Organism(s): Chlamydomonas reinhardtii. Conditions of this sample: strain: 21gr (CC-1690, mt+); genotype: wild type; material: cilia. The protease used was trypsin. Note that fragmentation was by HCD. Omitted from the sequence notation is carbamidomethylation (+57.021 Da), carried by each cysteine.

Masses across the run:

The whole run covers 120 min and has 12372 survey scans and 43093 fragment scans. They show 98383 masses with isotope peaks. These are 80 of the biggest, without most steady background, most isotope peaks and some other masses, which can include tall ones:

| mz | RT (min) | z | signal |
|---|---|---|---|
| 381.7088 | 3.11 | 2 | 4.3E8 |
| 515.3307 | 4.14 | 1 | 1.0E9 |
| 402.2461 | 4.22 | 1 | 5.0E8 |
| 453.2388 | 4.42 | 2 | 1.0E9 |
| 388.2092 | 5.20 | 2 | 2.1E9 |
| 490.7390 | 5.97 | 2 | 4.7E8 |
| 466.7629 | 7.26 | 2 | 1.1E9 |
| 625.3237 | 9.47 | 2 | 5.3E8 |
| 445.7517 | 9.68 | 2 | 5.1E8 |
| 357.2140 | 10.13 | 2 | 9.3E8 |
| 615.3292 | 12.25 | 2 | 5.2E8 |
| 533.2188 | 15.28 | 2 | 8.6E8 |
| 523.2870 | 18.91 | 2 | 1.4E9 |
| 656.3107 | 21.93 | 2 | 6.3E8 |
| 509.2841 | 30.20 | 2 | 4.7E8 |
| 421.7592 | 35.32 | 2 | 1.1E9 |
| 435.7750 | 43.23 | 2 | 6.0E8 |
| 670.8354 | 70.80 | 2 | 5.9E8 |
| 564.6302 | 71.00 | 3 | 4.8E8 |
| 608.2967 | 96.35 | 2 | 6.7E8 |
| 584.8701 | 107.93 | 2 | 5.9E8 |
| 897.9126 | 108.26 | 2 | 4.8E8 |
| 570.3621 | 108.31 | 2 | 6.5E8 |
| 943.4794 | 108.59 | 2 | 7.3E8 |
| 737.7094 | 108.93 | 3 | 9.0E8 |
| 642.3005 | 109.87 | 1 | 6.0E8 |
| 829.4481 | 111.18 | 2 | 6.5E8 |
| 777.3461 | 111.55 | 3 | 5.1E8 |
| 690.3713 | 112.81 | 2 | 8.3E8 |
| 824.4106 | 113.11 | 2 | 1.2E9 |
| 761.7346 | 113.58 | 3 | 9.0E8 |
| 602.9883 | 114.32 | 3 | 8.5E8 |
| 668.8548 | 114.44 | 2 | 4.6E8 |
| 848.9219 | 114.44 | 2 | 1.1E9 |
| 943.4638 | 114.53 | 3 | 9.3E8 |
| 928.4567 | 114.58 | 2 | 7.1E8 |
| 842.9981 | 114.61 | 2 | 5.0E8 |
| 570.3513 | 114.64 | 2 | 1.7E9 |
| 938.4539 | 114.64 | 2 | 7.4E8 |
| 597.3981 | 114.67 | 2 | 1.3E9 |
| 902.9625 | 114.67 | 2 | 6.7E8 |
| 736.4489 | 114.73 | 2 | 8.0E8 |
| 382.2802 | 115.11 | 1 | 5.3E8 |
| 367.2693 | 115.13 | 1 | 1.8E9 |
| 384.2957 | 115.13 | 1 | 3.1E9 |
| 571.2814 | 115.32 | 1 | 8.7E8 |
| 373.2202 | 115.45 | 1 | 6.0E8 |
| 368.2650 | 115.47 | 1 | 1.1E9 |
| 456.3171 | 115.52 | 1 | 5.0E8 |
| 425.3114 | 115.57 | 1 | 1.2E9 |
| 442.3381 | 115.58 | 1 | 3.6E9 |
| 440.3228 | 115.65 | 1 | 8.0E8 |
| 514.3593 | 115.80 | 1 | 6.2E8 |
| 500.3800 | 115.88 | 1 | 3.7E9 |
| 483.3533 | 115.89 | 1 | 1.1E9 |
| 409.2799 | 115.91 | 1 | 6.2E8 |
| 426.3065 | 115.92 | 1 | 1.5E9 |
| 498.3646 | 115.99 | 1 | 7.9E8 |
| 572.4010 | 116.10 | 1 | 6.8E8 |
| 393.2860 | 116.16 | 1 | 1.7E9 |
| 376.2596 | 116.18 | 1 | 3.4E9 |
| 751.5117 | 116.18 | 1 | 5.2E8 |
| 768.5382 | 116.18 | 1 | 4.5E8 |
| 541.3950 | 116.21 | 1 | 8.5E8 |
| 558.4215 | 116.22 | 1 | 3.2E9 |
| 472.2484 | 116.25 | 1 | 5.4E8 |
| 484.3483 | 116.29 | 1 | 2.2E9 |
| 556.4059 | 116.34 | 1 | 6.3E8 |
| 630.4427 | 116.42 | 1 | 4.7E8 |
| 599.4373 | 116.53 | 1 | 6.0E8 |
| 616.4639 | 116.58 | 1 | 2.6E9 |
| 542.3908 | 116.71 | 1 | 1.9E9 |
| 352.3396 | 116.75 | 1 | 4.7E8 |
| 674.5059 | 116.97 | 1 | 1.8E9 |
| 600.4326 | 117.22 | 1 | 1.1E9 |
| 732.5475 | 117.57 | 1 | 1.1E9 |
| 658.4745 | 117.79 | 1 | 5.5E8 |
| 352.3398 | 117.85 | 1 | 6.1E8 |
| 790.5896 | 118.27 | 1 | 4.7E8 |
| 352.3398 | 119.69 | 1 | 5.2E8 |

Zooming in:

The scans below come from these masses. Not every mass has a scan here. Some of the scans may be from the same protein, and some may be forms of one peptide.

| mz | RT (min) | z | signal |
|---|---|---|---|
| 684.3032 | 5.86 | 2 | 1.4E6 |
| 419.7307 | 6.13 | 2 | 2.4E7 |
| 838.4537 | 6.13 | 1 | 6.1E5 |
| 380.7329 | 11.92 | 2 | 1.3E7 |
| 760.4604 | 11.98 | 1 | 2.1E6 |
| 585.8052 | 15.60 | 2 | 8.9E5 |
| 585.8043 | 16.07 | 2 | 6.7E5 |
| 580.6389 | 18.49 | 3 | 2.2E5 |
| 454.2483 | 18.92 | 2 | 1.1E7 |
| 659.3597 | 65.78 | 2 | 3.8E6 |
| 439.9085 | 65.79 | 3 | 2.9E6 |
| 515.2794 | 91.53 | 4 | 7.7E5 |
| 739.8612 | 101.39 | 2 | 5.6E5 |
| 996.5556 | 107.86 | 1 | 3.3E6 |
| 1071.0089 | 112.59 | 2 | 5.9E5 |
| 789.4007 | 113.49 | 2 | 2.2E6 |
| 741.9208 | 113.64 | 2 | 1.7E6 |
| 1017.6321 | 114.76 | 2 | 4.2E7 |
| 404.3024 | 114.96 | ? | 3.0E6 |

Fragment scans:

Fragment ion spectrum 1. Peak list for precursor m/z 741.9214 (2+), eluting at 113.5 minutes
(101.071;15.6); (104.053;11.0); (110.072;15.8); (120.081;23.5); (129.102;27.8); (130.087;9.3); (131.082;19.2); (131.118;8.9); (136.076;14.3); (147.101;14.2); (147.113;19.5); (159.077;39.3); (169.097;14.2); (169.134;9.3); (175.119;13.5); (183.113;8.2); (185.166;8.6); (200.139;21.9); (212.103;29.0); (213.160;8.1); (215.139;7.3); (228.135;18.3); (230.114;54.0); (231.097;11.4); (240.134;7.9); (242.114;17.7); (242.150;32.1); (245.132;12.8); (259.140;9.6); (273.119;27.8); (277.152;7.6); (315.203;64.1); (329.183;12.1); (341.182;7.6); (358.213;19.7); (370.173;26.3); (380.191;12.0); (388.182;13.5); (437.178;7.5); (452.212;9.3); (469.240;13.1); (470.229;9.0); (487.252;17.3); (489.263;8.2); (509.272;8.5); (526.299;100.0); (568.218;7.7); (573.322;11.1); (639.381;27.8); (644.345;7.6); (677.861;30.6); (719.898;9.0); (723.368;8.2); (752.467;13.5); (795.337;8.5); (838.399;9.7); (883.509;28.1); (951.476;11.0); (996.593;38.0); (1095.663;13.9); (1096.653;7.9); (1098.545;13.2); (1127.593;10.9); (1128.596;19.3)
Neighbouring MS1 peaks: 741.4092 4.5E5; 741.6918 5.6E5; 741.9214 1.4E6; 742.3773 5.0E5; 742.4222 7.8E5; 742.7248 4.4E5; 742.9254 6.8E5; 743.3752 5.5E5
Labelled peaks: {"y1 +K": 147.113, "y3 +PA": 315.203, "y5 +PN": 526.299, "y6 +L": 639.381, "y7 +L": 752.467, "y8 +M": 883.509, "y9 +I": 996.593, "y10 +V": 1095.663, "b2 +SA": 159.077, "b4 +TQ": 388.182, "b5 +V": 487.252, "y1-H2O": 129.102, "y1-NH3": 130.087, "y2-H2O": 200.139, "y5-NH3": 509.272, "b3-H2O": 242.114, "b4-H2O": 370.173, "b5-H2O": 469.240, "b5-NH3": 470.229, "a2": 131.082, "internal PA": 169.097, "internal VI-CO": 185.166, "internal PN": 212.103, "internal VI": 213.160, "internal QV": 228.135, "internal TQ": 230.114, "internal IM": 245.132, "internal TQV": 329.183, "internal IML": 358.213, "internal PNPA": 380.191, "Q immonium": 101.071, "M immonium": 104.053}
Likeliest peptide: SATQVIMLLPNPAK (99%)
Probably mixed in: SANLFIDAYDNIK, charge 2, m/z 742.38; its peaks: b3 273.119, y4 489.263, y6 723.368, y7 838.399, y8 951.476, y9 1098.545

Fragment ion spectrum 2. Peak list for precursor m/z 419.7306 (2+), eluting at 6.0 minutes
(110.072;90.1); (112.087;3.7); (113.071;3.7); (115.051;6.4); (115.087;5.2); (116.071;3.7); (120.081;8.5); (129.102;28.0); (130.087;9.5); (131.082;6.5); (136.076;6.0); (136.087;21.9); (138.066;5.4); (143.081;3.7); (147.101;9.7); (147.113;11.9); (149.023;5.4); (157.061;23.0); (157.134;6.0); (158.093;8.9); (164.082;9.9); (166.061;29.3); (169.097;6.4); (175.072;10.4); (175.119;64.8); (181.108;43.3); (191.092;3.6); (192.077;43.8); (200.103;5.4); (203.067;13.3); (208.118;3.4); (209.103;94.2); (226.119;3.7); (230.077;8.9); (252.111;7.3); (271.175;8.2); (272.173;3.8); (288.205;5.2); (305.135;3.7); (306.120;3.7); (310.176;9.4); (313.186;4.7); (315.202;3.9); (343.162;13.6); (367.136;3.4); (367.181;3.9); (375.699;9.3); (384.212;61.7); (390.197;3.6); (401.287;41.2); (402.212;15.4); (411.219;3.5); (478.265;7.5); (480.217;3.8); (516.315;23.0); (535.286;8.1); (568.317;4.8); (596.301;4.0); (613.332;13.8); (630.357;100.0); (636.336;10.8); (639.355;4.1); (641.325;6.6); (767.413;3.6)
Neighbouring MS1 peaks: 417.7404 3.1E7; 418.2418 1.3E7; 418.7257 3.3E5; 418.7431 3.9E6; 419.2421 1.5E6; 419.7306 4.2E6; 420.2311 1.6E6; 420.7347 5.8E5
Labelled peaks: {"y1 +R": 175.119, "y2 +I": 288.205, "y3 +L": 401.287, "y4 +D": 516.315, "y5 +N": 630.357, "y6 +H": 767.413, "y6^2+": 384.212, "b2 +AH": 209.103, "y1-NH3": 158.093, "y2-NH3": 271.175, "y5-NH3": 613.332, "y6-NH3^2+": 375.699, "b2-H2O": 191.092, "b3-H2O": 305.135, "b3-NH3": 306.120, "a2": 181.108, "parent-NH3^2+": 411.219, "internal ND": 230.077, "internal HN": 252.111, "internal NDL": 343.162, "internal HND": 367.136, "internal HNDL": 480.217, "H immonium": 110.072, "R-NH3 immonium": 112.087}
Likeliest peptide: AHNDLIR (99%)

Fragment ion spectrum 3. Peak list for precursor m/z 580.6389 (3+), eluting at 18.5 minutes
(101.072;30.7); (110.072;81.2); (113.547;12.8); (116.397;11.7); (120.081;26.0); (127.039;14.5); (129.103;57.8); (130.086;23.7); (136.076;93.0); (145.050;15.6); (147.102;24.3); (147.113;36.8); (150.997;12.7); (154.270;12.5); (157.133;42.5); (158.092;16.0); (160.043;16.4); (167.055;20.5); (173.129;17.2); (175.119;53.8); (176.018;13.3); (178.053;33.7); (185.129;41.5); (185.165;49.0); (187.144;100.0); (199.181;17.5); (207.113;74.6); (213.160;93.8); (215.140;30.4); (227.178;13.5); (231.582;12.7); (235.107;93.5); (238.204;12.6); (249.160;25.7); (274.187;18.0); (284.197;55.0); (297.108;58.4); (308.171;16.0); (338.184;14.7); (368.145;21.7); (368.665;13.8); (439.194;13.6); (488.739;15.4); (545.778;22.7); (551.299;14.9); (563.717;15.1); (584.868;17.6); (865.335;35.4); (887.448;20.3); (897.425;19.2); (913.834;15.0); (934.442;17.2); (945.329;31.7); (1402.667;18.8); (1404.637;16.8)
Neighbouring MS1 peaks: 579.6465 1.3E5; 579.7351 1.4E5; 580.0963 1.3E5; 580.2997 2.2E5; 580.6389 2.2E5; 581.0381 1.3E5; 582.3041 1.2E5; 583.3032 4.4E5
Labelled peaks: no assignments
Likeliest peptide: no peptide assigned

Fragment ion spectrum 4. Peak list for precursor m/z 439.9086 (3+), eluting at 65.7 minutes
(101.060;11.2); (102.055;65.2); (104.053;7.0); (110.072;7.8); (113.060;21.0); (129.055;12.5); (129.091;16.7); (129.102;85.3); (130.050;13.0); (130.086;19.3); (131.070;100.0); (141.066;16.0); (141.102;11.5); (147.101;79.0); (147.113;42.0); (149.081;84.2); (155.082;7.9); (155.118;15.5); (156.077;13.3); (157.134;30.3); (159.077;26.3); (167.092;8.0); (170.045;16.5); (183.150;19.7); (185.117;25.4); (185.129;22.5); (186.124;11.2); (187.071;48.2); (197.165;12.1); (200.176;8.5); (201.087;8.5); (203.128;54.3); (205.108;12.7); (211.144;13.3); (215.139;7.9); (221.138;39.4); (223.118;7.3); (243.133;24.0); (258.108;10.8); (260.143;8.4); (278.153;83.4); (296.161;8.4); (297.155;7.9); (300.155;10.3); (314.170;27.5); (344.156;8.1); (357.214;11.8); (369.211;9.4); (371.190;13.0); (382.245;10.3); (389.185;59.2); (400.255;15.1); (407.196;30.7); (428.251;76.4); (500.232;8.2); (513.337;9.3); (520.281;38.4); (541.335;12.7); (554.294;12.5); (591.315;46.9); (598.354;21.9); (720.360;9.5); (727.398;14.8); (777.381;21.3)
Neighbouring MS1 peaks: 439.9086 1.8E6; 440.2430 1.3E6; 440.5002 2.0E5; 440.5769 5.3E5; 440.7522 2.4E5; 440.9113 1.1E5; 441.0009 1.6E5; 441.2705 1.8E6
Labelled peaks: {"y1 +K": 147.113, "y2 +M": 278.153, "y3 +E": 407.196, "y4 +L": 520.281, "y5 +A": 591.315, "y5^2+": 296.161, "y6 +E": 720.360, "y7 +G": 777.381, "b3 +KVE": 357.214, "b4 +A": 428.251, "b5 +L": 541.335, "b6 +G": 598.354, "b7 +E": 727.398, "y1-H2O": 129.102, "y1-NH3": 130.086, "y2-H2O": 260.143, "y3-H2O": 389.185, "b2-NH3": 211.144, "a2": 200.176, "a4": 400.255, "a5": 513.337, "internal GEA": 258.108, "internal VEA": 300.155, "internal EAL": 314.170, "internal EALG": 371.190, "E immonium": 102.055, "M immonium": 104.053}
Likeliest peptide: KVEALGEALEMK (99%)

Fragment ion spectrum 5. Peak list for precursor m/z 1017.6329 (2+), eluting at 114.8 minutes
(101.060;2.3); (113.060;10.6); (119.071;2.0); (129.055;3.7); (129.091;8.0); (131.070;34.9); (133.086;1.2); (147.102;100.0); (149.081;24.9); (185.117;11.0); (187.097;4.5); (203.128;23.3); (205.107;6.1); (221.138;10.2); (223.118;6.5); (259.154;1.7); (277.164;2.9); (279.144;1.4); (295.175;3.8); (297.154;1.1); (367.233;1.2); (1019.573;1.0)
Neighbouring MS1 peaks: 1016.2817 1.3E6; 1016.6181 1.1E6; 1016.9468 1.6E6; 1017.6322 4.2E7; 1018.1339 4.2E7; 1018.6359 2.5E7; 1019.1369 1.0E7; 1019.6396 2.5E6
Labelled peaks: no assignments
Likeliest peptide: none found

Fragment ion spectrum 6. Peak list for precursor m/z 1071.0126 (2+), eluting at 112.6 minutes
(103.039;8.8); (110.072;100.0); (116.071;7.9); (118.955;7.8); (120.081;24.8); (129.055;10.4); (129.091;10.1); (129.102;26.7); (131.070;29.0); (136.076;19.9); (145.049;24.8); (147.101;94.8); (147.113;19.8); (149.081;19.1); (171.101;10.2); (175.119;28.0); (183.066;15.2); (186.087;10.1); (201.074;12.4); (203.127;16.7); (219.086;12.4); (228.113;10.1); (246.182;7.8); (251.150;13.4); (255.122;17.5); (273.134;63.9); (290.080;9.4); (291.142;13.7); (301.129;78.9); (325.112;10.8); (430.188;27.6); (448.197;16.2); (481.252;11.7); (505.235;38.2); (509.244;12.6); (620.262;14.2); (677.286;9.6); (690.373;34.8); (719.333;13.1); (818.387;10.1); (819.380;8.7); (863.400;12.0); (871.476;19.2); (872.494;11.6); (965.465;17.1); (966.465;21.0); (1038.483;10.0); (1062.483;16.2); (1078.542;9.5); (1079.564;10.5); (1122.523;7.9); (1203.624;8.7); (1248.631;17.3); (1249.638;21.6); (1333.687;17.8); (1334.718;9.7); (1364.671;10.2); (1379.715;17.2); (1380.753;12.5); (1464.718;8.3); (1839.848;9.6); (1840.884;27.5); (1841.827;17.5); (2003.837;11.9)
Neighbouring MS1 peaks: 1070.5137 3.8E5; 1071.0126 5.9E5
Labelled peaks: {"y1 +R": 175.119, "y4 +SQD": 505.235, "y5 +D": 620.262, "y6 +V": 719.333, "y8 +FV": 965.465, "y9 +I": 1078.542, "y13": 1464.718, "b2 +HY": 301.129, "b3 +F": 448.197, "b3-H2O": 430.188, "a2": 273.134, "H immonium": 110.072, "F immonium": 120.081, "Y immonium": 136.076, "y8 iso1": 966.465}
Likeliest peptide: HYFNNTDGLIFVVDSQDR with an M+1 precursor (98%)

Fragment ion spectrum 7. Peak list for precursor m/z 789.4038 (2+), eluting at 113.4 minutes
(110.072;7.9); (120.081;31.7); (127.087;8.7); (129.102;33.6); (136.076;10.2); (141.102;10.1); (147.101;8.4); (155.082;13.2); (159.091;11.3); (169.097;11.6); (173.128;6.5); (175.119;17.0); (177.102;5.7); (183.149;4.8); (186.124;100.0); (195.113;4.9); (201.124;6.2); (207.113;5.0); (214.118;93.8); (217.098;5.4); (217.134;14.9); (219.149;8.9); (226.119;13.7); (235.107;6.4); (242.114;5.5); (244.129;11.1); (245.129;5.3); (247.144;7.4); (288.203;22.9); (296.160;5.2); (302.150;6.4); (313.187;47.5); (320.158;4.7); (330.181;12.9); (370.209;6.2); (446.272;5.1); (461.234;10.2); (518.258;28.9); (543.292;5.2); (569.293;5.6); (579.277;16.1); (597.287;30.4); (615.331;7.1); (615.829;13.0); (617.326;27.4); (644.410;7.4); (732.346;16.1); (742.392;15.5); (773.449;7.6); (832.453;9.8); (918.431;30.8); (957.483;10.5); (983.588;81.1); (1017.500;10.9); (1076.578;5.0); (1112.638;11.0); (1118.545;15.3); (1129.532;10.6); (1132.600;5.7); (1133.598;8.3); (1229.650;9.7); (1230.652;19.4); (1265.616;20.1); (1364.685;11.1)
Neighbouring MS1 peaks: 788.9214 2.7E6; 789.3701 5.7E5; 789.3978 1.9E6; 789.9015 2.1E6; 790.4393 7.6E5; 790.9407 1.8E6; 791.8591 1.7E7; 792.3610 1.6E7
Labelled peaks: {"y4": 461.234, "y5 +G": 518.258, "y6 +V": 617.326, "y7 +D": 732.346, "y8 +W": 918.431, "y9 +V": 1017.500, "y10 +T": 1118.545, "y11 +F": 1265.616, "y12 +V": 1364.685, "b2 +NV": 214.118, "b3 +V": 313.187, "y1-H2O": 129.102, "b3-NH3": 296.160, "b5-H2O": 543.292, "a2": 186.124, "internal TV-CO": 173.128, "internal TV": 201.124, "internal VF-CO": 219.149, "internal VF": 247.144, "F immonium": 120.081, "W immonium": 159.091}
Likeliest peptide: NVVFTVWDVGGQEK (99%)

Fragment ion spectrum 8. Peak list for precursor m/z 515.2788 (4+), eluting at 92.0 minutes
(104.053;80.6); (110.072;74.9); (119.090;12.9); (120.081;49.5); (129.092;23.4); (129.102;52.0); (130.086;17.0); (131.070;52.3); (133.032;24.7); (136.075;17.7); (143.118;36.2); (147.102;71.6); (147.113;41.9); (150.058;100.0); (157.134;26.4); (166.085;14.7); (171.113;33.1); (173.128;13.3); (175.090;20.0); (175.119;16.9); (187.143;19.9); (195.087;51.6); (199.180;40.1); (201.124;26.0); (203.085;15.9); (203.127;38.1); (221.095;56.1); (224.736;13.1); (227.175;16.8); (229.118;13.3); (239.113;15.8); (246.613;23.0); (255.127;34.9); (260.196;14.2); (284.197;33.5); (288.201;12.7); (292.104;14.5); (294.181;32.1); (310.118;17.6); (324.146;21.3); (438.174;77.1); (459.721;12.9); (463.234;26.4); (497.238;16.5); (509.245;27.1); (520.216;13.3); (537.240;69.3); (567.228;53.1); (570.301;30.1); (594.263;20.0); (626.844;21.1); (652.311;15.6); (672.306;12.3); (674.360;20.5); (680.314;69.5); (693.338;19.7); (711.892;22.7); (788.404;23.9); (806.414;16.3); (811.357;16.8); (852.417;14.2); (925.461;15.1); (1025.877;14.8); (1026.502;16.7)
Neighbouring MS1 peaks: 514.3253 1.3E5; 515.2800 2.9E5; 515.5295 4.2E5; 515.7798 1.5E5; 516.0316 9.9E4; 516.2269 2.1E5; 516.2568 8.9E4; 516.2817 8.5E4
Labelled peaks: {"y1 +K": 147.113, "y2 +F": 294.181, "y6": 674.360, "y7 +N": 788.404, "y8 +H": 925.461, "y8^2+": 463.234, "y9 +T": 1026.502, "y10^2+ +L": 570.301, "y11^2+ +L": 626.844, "y13^2+ +GL": 711.892, "b2 +GH": 195.087, "b3 +D": 310.118, "b4 +Q": 438.174, "b5 +V": 537.240, "b7 +VG": 693.338, "b8 +L": 806.414, "y1-H2O": 129.102, "y1-NH3": 130.086, "b3-H2O": 292.104, "b5-NH3": 520.216, "a5": 509.245, "internal GLL": 284.197, "H immonium": 110.072, "F immonium": 120.081}
Likeliest peptide: GHDQVVGLLLTHNAHTAFK (99%)

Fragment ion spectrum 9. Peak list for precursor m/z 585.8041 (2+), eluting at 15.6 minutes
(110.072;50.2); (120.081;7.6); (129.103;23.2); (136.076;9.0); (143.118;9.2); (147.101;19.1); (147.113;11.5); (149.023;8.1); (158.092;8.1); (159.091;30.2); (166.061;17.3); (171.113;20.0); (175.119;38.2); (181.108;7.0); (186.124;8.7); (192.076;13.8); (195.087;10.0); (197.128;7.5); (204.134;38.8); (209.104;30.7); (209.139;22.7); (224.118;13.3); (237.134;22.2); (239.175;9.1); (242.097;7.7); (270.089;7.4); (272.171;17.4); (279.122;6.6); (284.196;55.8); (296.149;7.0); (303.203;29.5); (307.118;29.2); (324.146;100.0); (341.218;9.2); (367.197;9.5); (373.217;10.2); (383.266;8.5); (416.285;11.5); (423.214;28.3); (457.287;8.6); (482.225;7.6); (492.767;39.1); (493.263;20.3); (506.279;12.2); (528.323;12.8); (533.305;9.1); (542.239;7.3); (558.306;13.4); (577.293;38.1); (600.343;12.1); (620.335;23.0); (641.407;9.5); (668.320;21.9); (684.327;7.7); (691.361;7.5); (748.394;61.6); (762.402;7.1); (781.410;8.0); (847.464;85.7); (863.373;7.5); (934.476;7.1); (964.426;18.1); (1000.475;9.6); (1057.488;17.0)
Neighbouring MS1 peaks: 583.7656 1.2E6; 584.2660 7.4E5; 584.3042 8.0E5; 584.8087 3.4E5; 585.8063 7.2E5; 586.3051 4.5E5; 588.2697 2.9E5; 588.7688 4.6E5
Labelled peaks: {"y1 +R": 175.119, "y5": 533.305, "y6 +S": 620.335, "y7 +Q": 748.394, "y8 +V": 847.464, "y9^2+ +H": 492.767, "b2 +WH": 324.146, "b3 +V": 423.214, "y1-NH3": 158.092, "a2": 296.149, "parent-NH3^2+": 577.293, "internal VA-CO": 143.118, "internal VA": 171.113, "internal HV-CO": 209.139, "internal HV": 237.134, "H immonium": 110.072, "W immonium": 159.091}
Likeliest peptide: WHVQSSVATR (99%)

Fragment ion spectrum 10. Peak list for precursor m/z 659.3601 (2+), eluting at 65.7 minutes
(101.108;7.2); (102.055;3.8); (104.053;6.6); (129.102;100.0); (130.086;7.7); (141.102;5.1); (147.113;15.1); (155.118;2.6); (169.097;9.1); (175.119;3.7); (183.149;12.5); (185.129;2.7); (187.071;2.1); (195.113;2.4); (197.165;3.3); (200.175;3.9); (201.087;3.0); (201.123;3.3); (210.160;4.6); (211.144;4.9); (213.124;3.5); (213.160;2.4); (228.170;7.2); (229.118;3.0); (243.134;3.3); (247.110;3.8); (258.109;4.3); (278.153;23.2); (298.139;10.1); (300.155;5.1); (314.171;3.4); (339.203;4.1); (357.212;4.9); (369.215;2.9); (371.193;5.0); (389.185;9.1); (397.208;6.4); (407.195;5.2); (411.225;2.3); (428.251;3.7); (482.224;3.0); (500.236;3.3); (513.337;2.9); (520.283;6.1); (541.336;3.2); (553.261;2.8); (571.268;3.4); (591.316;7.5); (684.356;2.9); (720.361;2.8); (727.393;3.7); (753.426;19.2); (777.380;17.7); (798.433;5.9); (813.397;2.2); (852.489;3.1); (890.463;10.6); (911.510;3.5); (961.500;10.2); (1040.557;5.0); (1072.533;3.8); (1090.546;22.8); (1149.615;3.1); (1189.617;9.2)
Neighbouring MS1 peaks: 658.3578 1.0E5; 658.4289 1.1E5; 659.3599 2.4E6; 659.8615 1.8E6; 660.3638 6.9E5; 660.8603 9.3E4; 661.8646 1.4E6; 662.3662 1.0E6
Same neutral mass as scan 4, in a different charge state and at about the same time. The peaks in common include scan 4's b7, y1, y2, y3, y4, y5, y6 and y7.
Labelled peaks: {"y1 +K": 147.113, "y2 +M": 278.153, "y3 +E": 407.195, "y4 +L": 520.283, "y5 +A": 591.316, "y6 +E": 720.361, "y7 +G": 777.380, "y8 +L": 890.463, "y9 +A": 961.500, "y10 +E": 1090.546, "y11 +V": 1189.617, "b2 +KV": 228.170, "b3 +E": 357.212, "b4 +A": 428.251, "b5 +L": 541.336, "b7 +GE": 727.393, "b8 +A": 798.433, "b9 +L": 911.510, "b10 +E": 1040.557, "y1-H2O": 129.102, "y1-NH3": 130.086, "y3-H2O": 389.185, "y10-H2O": 1072.533, "b2-H2O": 210.160, "b2-NH3": 211.144, "b3-H2O": 339.203, "b4-NH3": 411.225, "a1": 101.108, "a2": 200.175, "a5": 513.337, "internal AL": 185.129, "internal GE": 187.071, "internal EA": 201.087, "internal VE-CO": 201.123, "internal VE": 229.118, "internal LE": 243.134, "internal GEA": 258.109, "internal VEA": 300.155, "internal EAL": 314.171, "internal EALG": 371.193, "E immonium": 102.055, "M immonium": 104.053}
Likeliest peptide: KVEALGEALEMK (99%)

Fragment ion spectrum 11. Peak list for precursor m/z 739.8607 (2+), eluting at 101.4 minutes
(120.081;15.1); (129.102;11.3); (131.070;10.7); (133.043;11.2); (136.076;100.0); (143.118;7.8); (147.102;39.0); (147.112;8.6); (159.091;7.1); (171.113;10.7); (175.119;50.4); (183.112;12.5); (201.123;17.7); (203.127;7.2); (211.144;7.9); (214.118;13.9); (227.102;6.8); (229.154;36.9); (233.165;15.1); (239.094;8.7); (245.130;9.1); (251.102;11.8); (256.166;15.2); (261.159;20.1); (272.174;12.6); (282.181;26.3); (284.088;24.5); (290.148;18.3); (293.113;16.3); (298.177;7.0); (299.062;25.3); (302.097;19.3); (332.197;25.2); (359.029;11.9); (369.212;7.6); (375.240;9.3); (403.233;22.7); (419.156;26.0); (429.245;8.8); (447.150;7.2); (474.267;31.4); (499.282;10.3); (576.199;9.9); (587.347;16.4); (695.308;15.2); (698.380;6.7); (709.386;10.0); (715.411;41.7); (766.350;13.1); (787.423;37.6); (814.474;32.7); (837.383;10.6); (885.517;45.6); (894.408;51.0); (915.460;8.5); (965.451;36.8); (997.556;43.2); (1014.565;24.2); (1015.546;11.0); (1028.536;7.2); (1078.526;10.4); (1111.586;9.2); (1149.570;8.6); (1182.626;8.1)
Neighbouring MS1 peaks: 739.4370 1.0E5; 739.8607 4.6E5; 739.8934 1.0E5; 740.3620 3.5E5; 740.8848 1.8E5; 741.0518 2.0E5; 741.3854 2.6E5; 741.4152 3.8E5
Labelled peaks: {"y1 +R": 175.119, "y2 +D": 290.148, "y3 +L": 403.233, "y4 +A": 474.267, "y5 +I": 587.347, "y6 +Q": 715.411, "y7 +V": 814.474, "y8 +A": 885.517, "y9 +E": 1014.565, "b3 +EGD": 302.097, "y6-NH3": 698.380, "b3-H2O": 284.088, "b4-H2O": 447.150, "b5-H2O": 576.199, "Y immonium": 136.076}
Likeliest peptide: EGDYEAVQIALDR (99%)

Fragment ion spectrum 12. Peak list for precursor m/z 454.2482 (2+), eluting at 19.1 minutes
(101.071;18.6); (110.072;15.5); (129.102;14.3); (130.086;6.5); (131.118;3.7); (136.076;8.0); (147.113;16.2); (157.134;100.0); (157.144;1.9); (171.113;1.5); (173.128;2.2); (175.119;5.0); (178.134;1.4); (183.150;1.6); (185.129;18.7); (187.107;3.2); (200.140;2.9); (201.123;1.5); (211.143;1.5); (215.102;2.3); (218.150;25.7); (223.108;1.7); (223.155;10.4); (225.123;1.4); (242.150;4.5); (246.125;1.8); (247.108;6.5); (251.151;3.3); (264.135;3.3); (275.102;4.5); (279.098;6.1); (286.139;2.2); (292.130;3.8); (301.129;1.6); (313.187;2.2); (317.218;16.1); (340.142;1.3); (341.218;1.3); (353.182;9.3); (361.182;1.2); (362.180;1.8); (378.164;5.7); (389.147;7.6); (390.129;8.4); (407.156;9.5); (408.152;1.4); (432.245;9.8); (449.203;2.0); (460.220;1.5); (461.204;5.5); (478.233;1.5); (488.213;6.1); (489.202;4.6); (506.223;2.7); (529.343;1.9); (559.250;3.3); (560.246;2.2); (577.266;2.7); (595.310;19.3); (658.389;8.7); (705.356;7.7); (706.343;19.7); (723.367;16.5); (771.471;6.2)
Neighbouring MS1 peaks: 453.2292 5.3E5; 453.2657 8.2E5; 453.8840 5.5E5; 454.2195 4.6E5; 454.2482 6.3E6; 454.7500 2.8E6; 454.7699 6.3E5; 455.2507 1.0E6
Labelled peaks: {"y1 +K": 147.113, "y2 +A": 218.150, "y3 +V": 317.218, "y4 +D": 432.245, "y5 +Y": 595.310, "y6 +Q": 723.367, "b2 +AL": 185.129, "b3 +Q": 313.187, "y1-H2O": 129.102, "y1-NH3": 130.086, "y2-H2O": 200.140, "y2-NH3": 201.123, "y6-H2O": 705.356, "y6-NH3": 706.343, "y6-H2O^2+": 353.182, "a2": 157.134, "internal VA": 171.113, "internal DV-CO": 187.107, "internal DV": 215.102, "internal LQ": 242.150, "internal QY-CO": 264.135, "internal YD": 279.098, "internal DVA": 286.139, "internal QY": 292.130, "internal YDV": 378.164, "internal QYD": 407.156, "internal YDVA": 449.203, "internal QYDV": 506.223, "Q immonium": 101.071, "Y immonium": 136.076}
Likeliest peptide: ALQYDVAK (99%)

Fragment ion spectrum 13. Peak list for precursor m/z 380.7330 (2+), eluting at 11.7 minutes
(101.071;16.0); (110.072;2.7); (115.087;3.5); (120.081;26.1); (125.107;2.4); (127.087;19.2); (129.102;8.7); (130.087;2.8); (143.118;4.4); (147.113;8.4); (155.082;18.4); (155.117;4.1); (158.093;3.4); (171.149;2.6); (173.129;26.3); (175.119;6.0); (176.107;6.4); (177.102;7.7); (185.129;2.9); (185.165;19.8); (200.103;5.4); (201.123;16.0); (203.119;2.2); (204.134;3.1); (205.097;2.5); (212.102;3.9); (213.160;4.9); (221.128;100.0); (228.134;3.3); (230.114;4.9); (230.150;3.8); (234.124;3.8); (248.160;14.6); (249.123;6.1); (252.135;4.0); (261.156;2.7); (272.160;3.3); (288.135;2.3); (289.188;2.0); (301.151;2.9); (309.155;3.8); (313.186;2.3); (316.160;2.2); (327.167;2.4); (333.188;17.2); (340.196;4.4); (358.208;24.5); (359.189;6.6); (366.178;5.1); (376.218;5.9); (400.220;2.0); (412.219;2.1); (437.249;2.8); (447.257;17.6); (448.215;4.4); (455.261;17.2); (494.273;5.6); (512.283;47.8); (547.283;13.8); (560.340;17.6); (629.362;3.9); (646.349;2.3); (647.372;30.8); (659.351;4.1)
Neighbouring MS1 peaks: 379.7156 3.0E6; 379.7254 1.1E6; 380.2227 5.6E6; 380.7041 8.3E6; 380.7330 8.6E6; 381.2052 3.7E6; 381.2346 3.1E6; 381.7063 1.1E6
Labelled peaks: {"y1 +K": 147.113, "y2 +T": 248.160, "y3 +Q": 376.218, "y4 +A": 447.257, "y5 +L": 560.340, "y6 +S": 647.372, "b2 +LS": 201.123, "y1-H2O": 129.102, "y1-NH3": 130.087, "y2-H2O": 230.150, "y3-H2O": 358.208, "y3-NH3": 359.189, "y5-NH3^2+": 272.160, "y6-H2O": 629.362, "a2": 173.129, "internal AQT": 301.151, "internal LAQ": 313.186, "internal SLAQ": 400.220, "Q immonium": 101.071}
Likeliest peptide: LSLAQTK (99%)
Probably mixed in: TFGPPGGK, charge 2, m/z 380.70; its peaks: y2 204.134, b2 249.123, y3 261.156, y5 455.261, y6 512.283, y7 659.351

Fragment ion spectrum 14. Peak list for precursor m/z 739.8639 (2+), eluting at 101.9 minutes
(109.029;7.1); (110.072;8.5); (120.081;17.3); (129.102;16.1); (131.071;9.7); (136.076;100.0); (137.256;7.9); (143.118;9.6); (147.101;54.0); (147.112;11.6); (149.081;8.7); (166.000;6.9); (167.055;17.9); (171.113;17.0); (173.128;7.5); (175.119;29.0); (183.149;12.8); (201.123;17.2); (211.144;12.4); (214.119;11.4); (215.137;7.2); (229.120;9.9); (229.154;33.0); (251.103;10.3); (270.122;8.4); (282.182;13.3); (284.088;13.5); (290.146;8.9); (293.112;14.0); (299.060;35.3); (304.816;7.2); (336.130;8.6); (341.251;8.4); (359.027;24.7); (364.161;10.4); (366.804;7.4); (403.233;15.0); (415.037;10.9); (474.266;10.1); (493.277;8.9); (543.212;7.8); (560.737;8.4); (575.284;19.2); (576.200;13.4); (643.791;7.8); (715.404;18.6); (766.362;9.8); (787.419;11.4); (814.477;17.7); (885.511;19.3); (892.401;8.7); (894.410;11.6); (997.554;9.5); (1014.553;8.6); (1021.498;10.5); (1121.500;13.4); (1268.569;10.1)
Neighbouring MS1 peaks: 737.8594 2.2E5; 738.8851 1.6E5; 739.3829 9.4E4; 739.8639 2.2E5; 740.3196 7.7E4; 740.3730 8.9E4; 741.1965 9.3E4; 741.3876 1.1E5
The same precursor as scan 11. Shared peaks include scan 11's y1, y2, y3, y4, y6, y7, y8 and y9.
Labelled peaks: {"y1 +R": 175.119, "y2 +D": 290.146, "y3 +L": 403.233, "y4 +A": 474.266, "y6 +QI": 715.404, "y7 +V": 814.477, "y8 +A": 885.511, "y9 +E": 1014.553, "b3-H2O": 284.088, "b5-H2O": 576.200, "Y immonium": 136.076}
Likeliest peptide: EGDYEAVQIALDR (99%)

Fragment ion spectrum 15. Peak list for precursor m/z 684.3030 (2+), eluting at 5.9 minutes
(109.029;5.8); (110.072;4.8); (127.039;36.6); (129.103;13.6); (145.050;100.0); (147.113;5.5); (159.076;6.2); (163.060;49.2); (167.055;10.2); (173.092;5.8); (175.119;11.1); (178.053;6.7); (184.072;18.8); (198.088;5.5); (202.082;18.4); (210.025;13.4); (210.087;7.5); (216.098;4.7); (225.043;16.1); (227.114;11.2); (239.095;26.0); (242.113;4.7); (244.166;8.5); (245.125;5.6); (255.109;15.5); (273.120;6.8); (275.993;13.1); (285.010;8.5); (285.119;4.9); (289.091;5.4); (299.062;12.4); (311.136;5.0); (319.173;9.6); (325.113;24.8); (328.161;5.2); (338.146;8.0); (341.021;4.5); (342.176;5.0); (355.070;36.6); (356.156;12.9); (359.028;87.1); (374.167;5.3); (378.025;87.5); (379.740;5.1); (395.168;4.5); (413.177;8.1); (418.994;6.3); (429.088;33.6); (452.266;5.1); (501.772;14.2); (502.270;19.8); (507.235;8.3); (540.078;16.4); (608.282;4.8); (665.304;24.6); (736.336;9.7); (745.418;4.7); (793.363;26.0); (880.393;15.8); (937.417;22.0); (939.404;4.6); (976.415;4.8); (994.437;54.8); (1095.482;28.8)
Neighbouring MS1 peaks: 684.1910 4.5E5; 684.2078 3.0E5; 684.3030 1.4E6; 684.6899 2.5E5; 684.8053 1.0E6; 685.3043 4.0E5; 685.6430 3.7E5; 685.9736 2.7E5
Labelled peaks: {"y1 +R": 175.119, "y3 +GS": 319.173, "y5 +GM": 507.235, "y6 +T": 608.282, "y7 +G": 665.304, "y8 +A": 736.336, "y9 +G": 793.363, "y10 +S": 880.393, "y11 +G": 937.417, "y12 +G": 994.437, "y13 +T": 1095.482, "b3 +GGS": 202.082, "b4 +A": 273.120, "b5 +T": 374.167, "y2-NH3": 245.125, "b3-H2O": 184.072, "b4-H2O": 255.109, "b5-H2O": 356.156, "b6-H2O": 413.177, "internal GSA-H2O": 198.088, "internal GSA": 216.098}
Likeliest peptide: GGSATGGSGAGTGMGSR (99%)

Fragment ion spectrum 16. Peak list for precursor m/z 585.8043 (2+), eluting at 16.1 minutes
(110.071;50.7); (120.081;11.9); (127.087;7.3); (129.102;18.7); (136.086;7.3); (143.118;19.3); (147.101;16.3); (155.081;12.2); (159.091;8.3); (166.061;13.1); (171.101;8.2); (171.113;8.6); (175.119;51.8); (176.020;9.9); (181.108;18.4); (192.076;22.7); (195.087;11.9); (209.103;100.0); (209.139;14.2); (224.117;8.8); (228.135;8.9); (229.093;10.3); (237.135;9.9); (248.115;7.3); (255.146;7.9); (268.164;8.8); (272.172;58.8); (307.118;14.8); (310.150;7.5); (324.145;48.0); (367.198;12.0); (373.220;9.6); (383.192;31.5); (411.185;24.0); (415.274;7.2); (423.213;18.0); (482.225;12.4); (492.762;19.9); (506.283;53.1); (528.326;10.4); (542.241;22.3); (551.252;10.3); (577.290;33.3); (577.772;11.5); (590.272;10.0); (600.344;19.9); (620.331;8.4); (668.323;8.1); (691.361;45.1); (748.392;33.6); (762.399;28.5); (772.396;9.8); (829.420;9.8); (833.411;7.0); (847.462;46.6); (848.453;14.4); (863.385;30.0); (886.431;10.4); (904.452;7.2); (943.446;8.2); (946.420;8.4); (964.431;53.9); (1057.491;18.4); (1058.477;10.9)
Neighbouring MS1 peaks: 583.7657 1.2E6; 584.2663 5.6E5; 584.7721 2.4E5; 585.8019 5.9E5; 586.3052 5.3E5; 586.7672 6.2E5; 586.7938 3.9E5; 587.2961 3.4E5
The same precursor as scan 9. The peaks in common include scan 9's b2, b3, y1, y6, y7, y8 and y9^2+.
Labelled peaks: {"y1 +R": 175.119, "y6": 620.331, "y7 +Q": 748.392, "y8 +V": 847.462, "y9^2+ +H": 492.762, "b2 +WH": 324.145, "b3 +V": 423.213, "parent-NH3^2+": 577.290, "H immonium": 110.071, "W immonium": 159.091}
Likeliest peptide: WHVQSSVATR (99%)

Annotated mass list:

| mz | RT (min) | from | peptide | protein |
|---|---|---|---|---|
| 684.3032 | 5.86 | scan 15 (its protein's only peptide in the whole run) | GGSATGGSGAGTGMGSR | protein-tyrosine-phosphatase (A0A2K3E2J4) (rests on one peptide) |
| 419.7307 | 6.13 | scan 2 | AHNDLIR | DRC4 |
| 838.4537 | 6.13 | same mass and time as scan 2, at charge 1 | AHNDLIR | DRC4 |
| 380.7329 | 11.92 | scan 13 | LSLAQTK | DRC4 |
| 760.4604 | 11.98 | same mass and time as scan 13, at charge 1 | LSLAQTK | DRC4 |
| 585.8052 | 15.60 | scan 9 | WHVQSSVATR | Arf (A8ILA3) |
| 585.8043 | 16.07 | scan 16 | WHVQSSVATR | Arf (A8ILA3) |
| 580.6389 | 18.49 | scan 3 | unknown | - |
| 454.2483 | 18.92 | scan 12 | ALQYDVAK | DRC4 |
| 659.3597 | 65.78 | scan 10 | KVEALGEALEMK | DRC4 |
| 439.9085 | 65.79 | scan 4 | KVEALGEALEMK | DRC4 |
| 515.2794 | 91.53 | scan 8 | GHDQVVGLLLTHNAHTAFK | FAP120 |
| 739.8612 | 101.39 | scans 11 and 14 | EGDYEAVQIALDR | FAP120 |
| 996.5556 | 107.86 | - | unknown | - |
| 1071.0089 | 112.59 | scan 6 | HYFNNTDGLIFVVDSQDR with an M+1 precursor | Arf (A8ILA3) |
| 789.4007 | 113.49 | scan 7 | NVVFTVWDVGGQEK | Arf (A8ILA3) |
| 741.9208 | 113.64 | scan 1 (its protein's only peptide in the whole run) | SATQVIMLLPNPAK | Uncharacterized protein (A0A2K3CSR5) (rests on one peptide) |
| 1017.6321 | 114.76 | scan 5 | unknown | - |
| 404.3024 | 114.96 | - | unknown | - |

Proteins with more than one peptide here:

- Scans 2, 4, 10, 12 and 13: 4 peptides of Dynein regulatory complex subunit 4 (DRC4, Q7XJ96). These scans cover residues 304-310, 369-380, 418-425 and 429-435 of its 471 residues.
- Scans 6, 7, 9 and 16: 3 peptides of Arf (CHLRE_12g487850v5, A8ILA3). These scans cover residues 60-73, 80-97 and 153-162 of its 186 residues.
- Scans 8, 11 and 14: 2 peptides of Axonemal inner arm dynein I1/f subunit (FAP120, A8I2N3). These scans cover residues 36-48 and 136-154 of its 294 residues.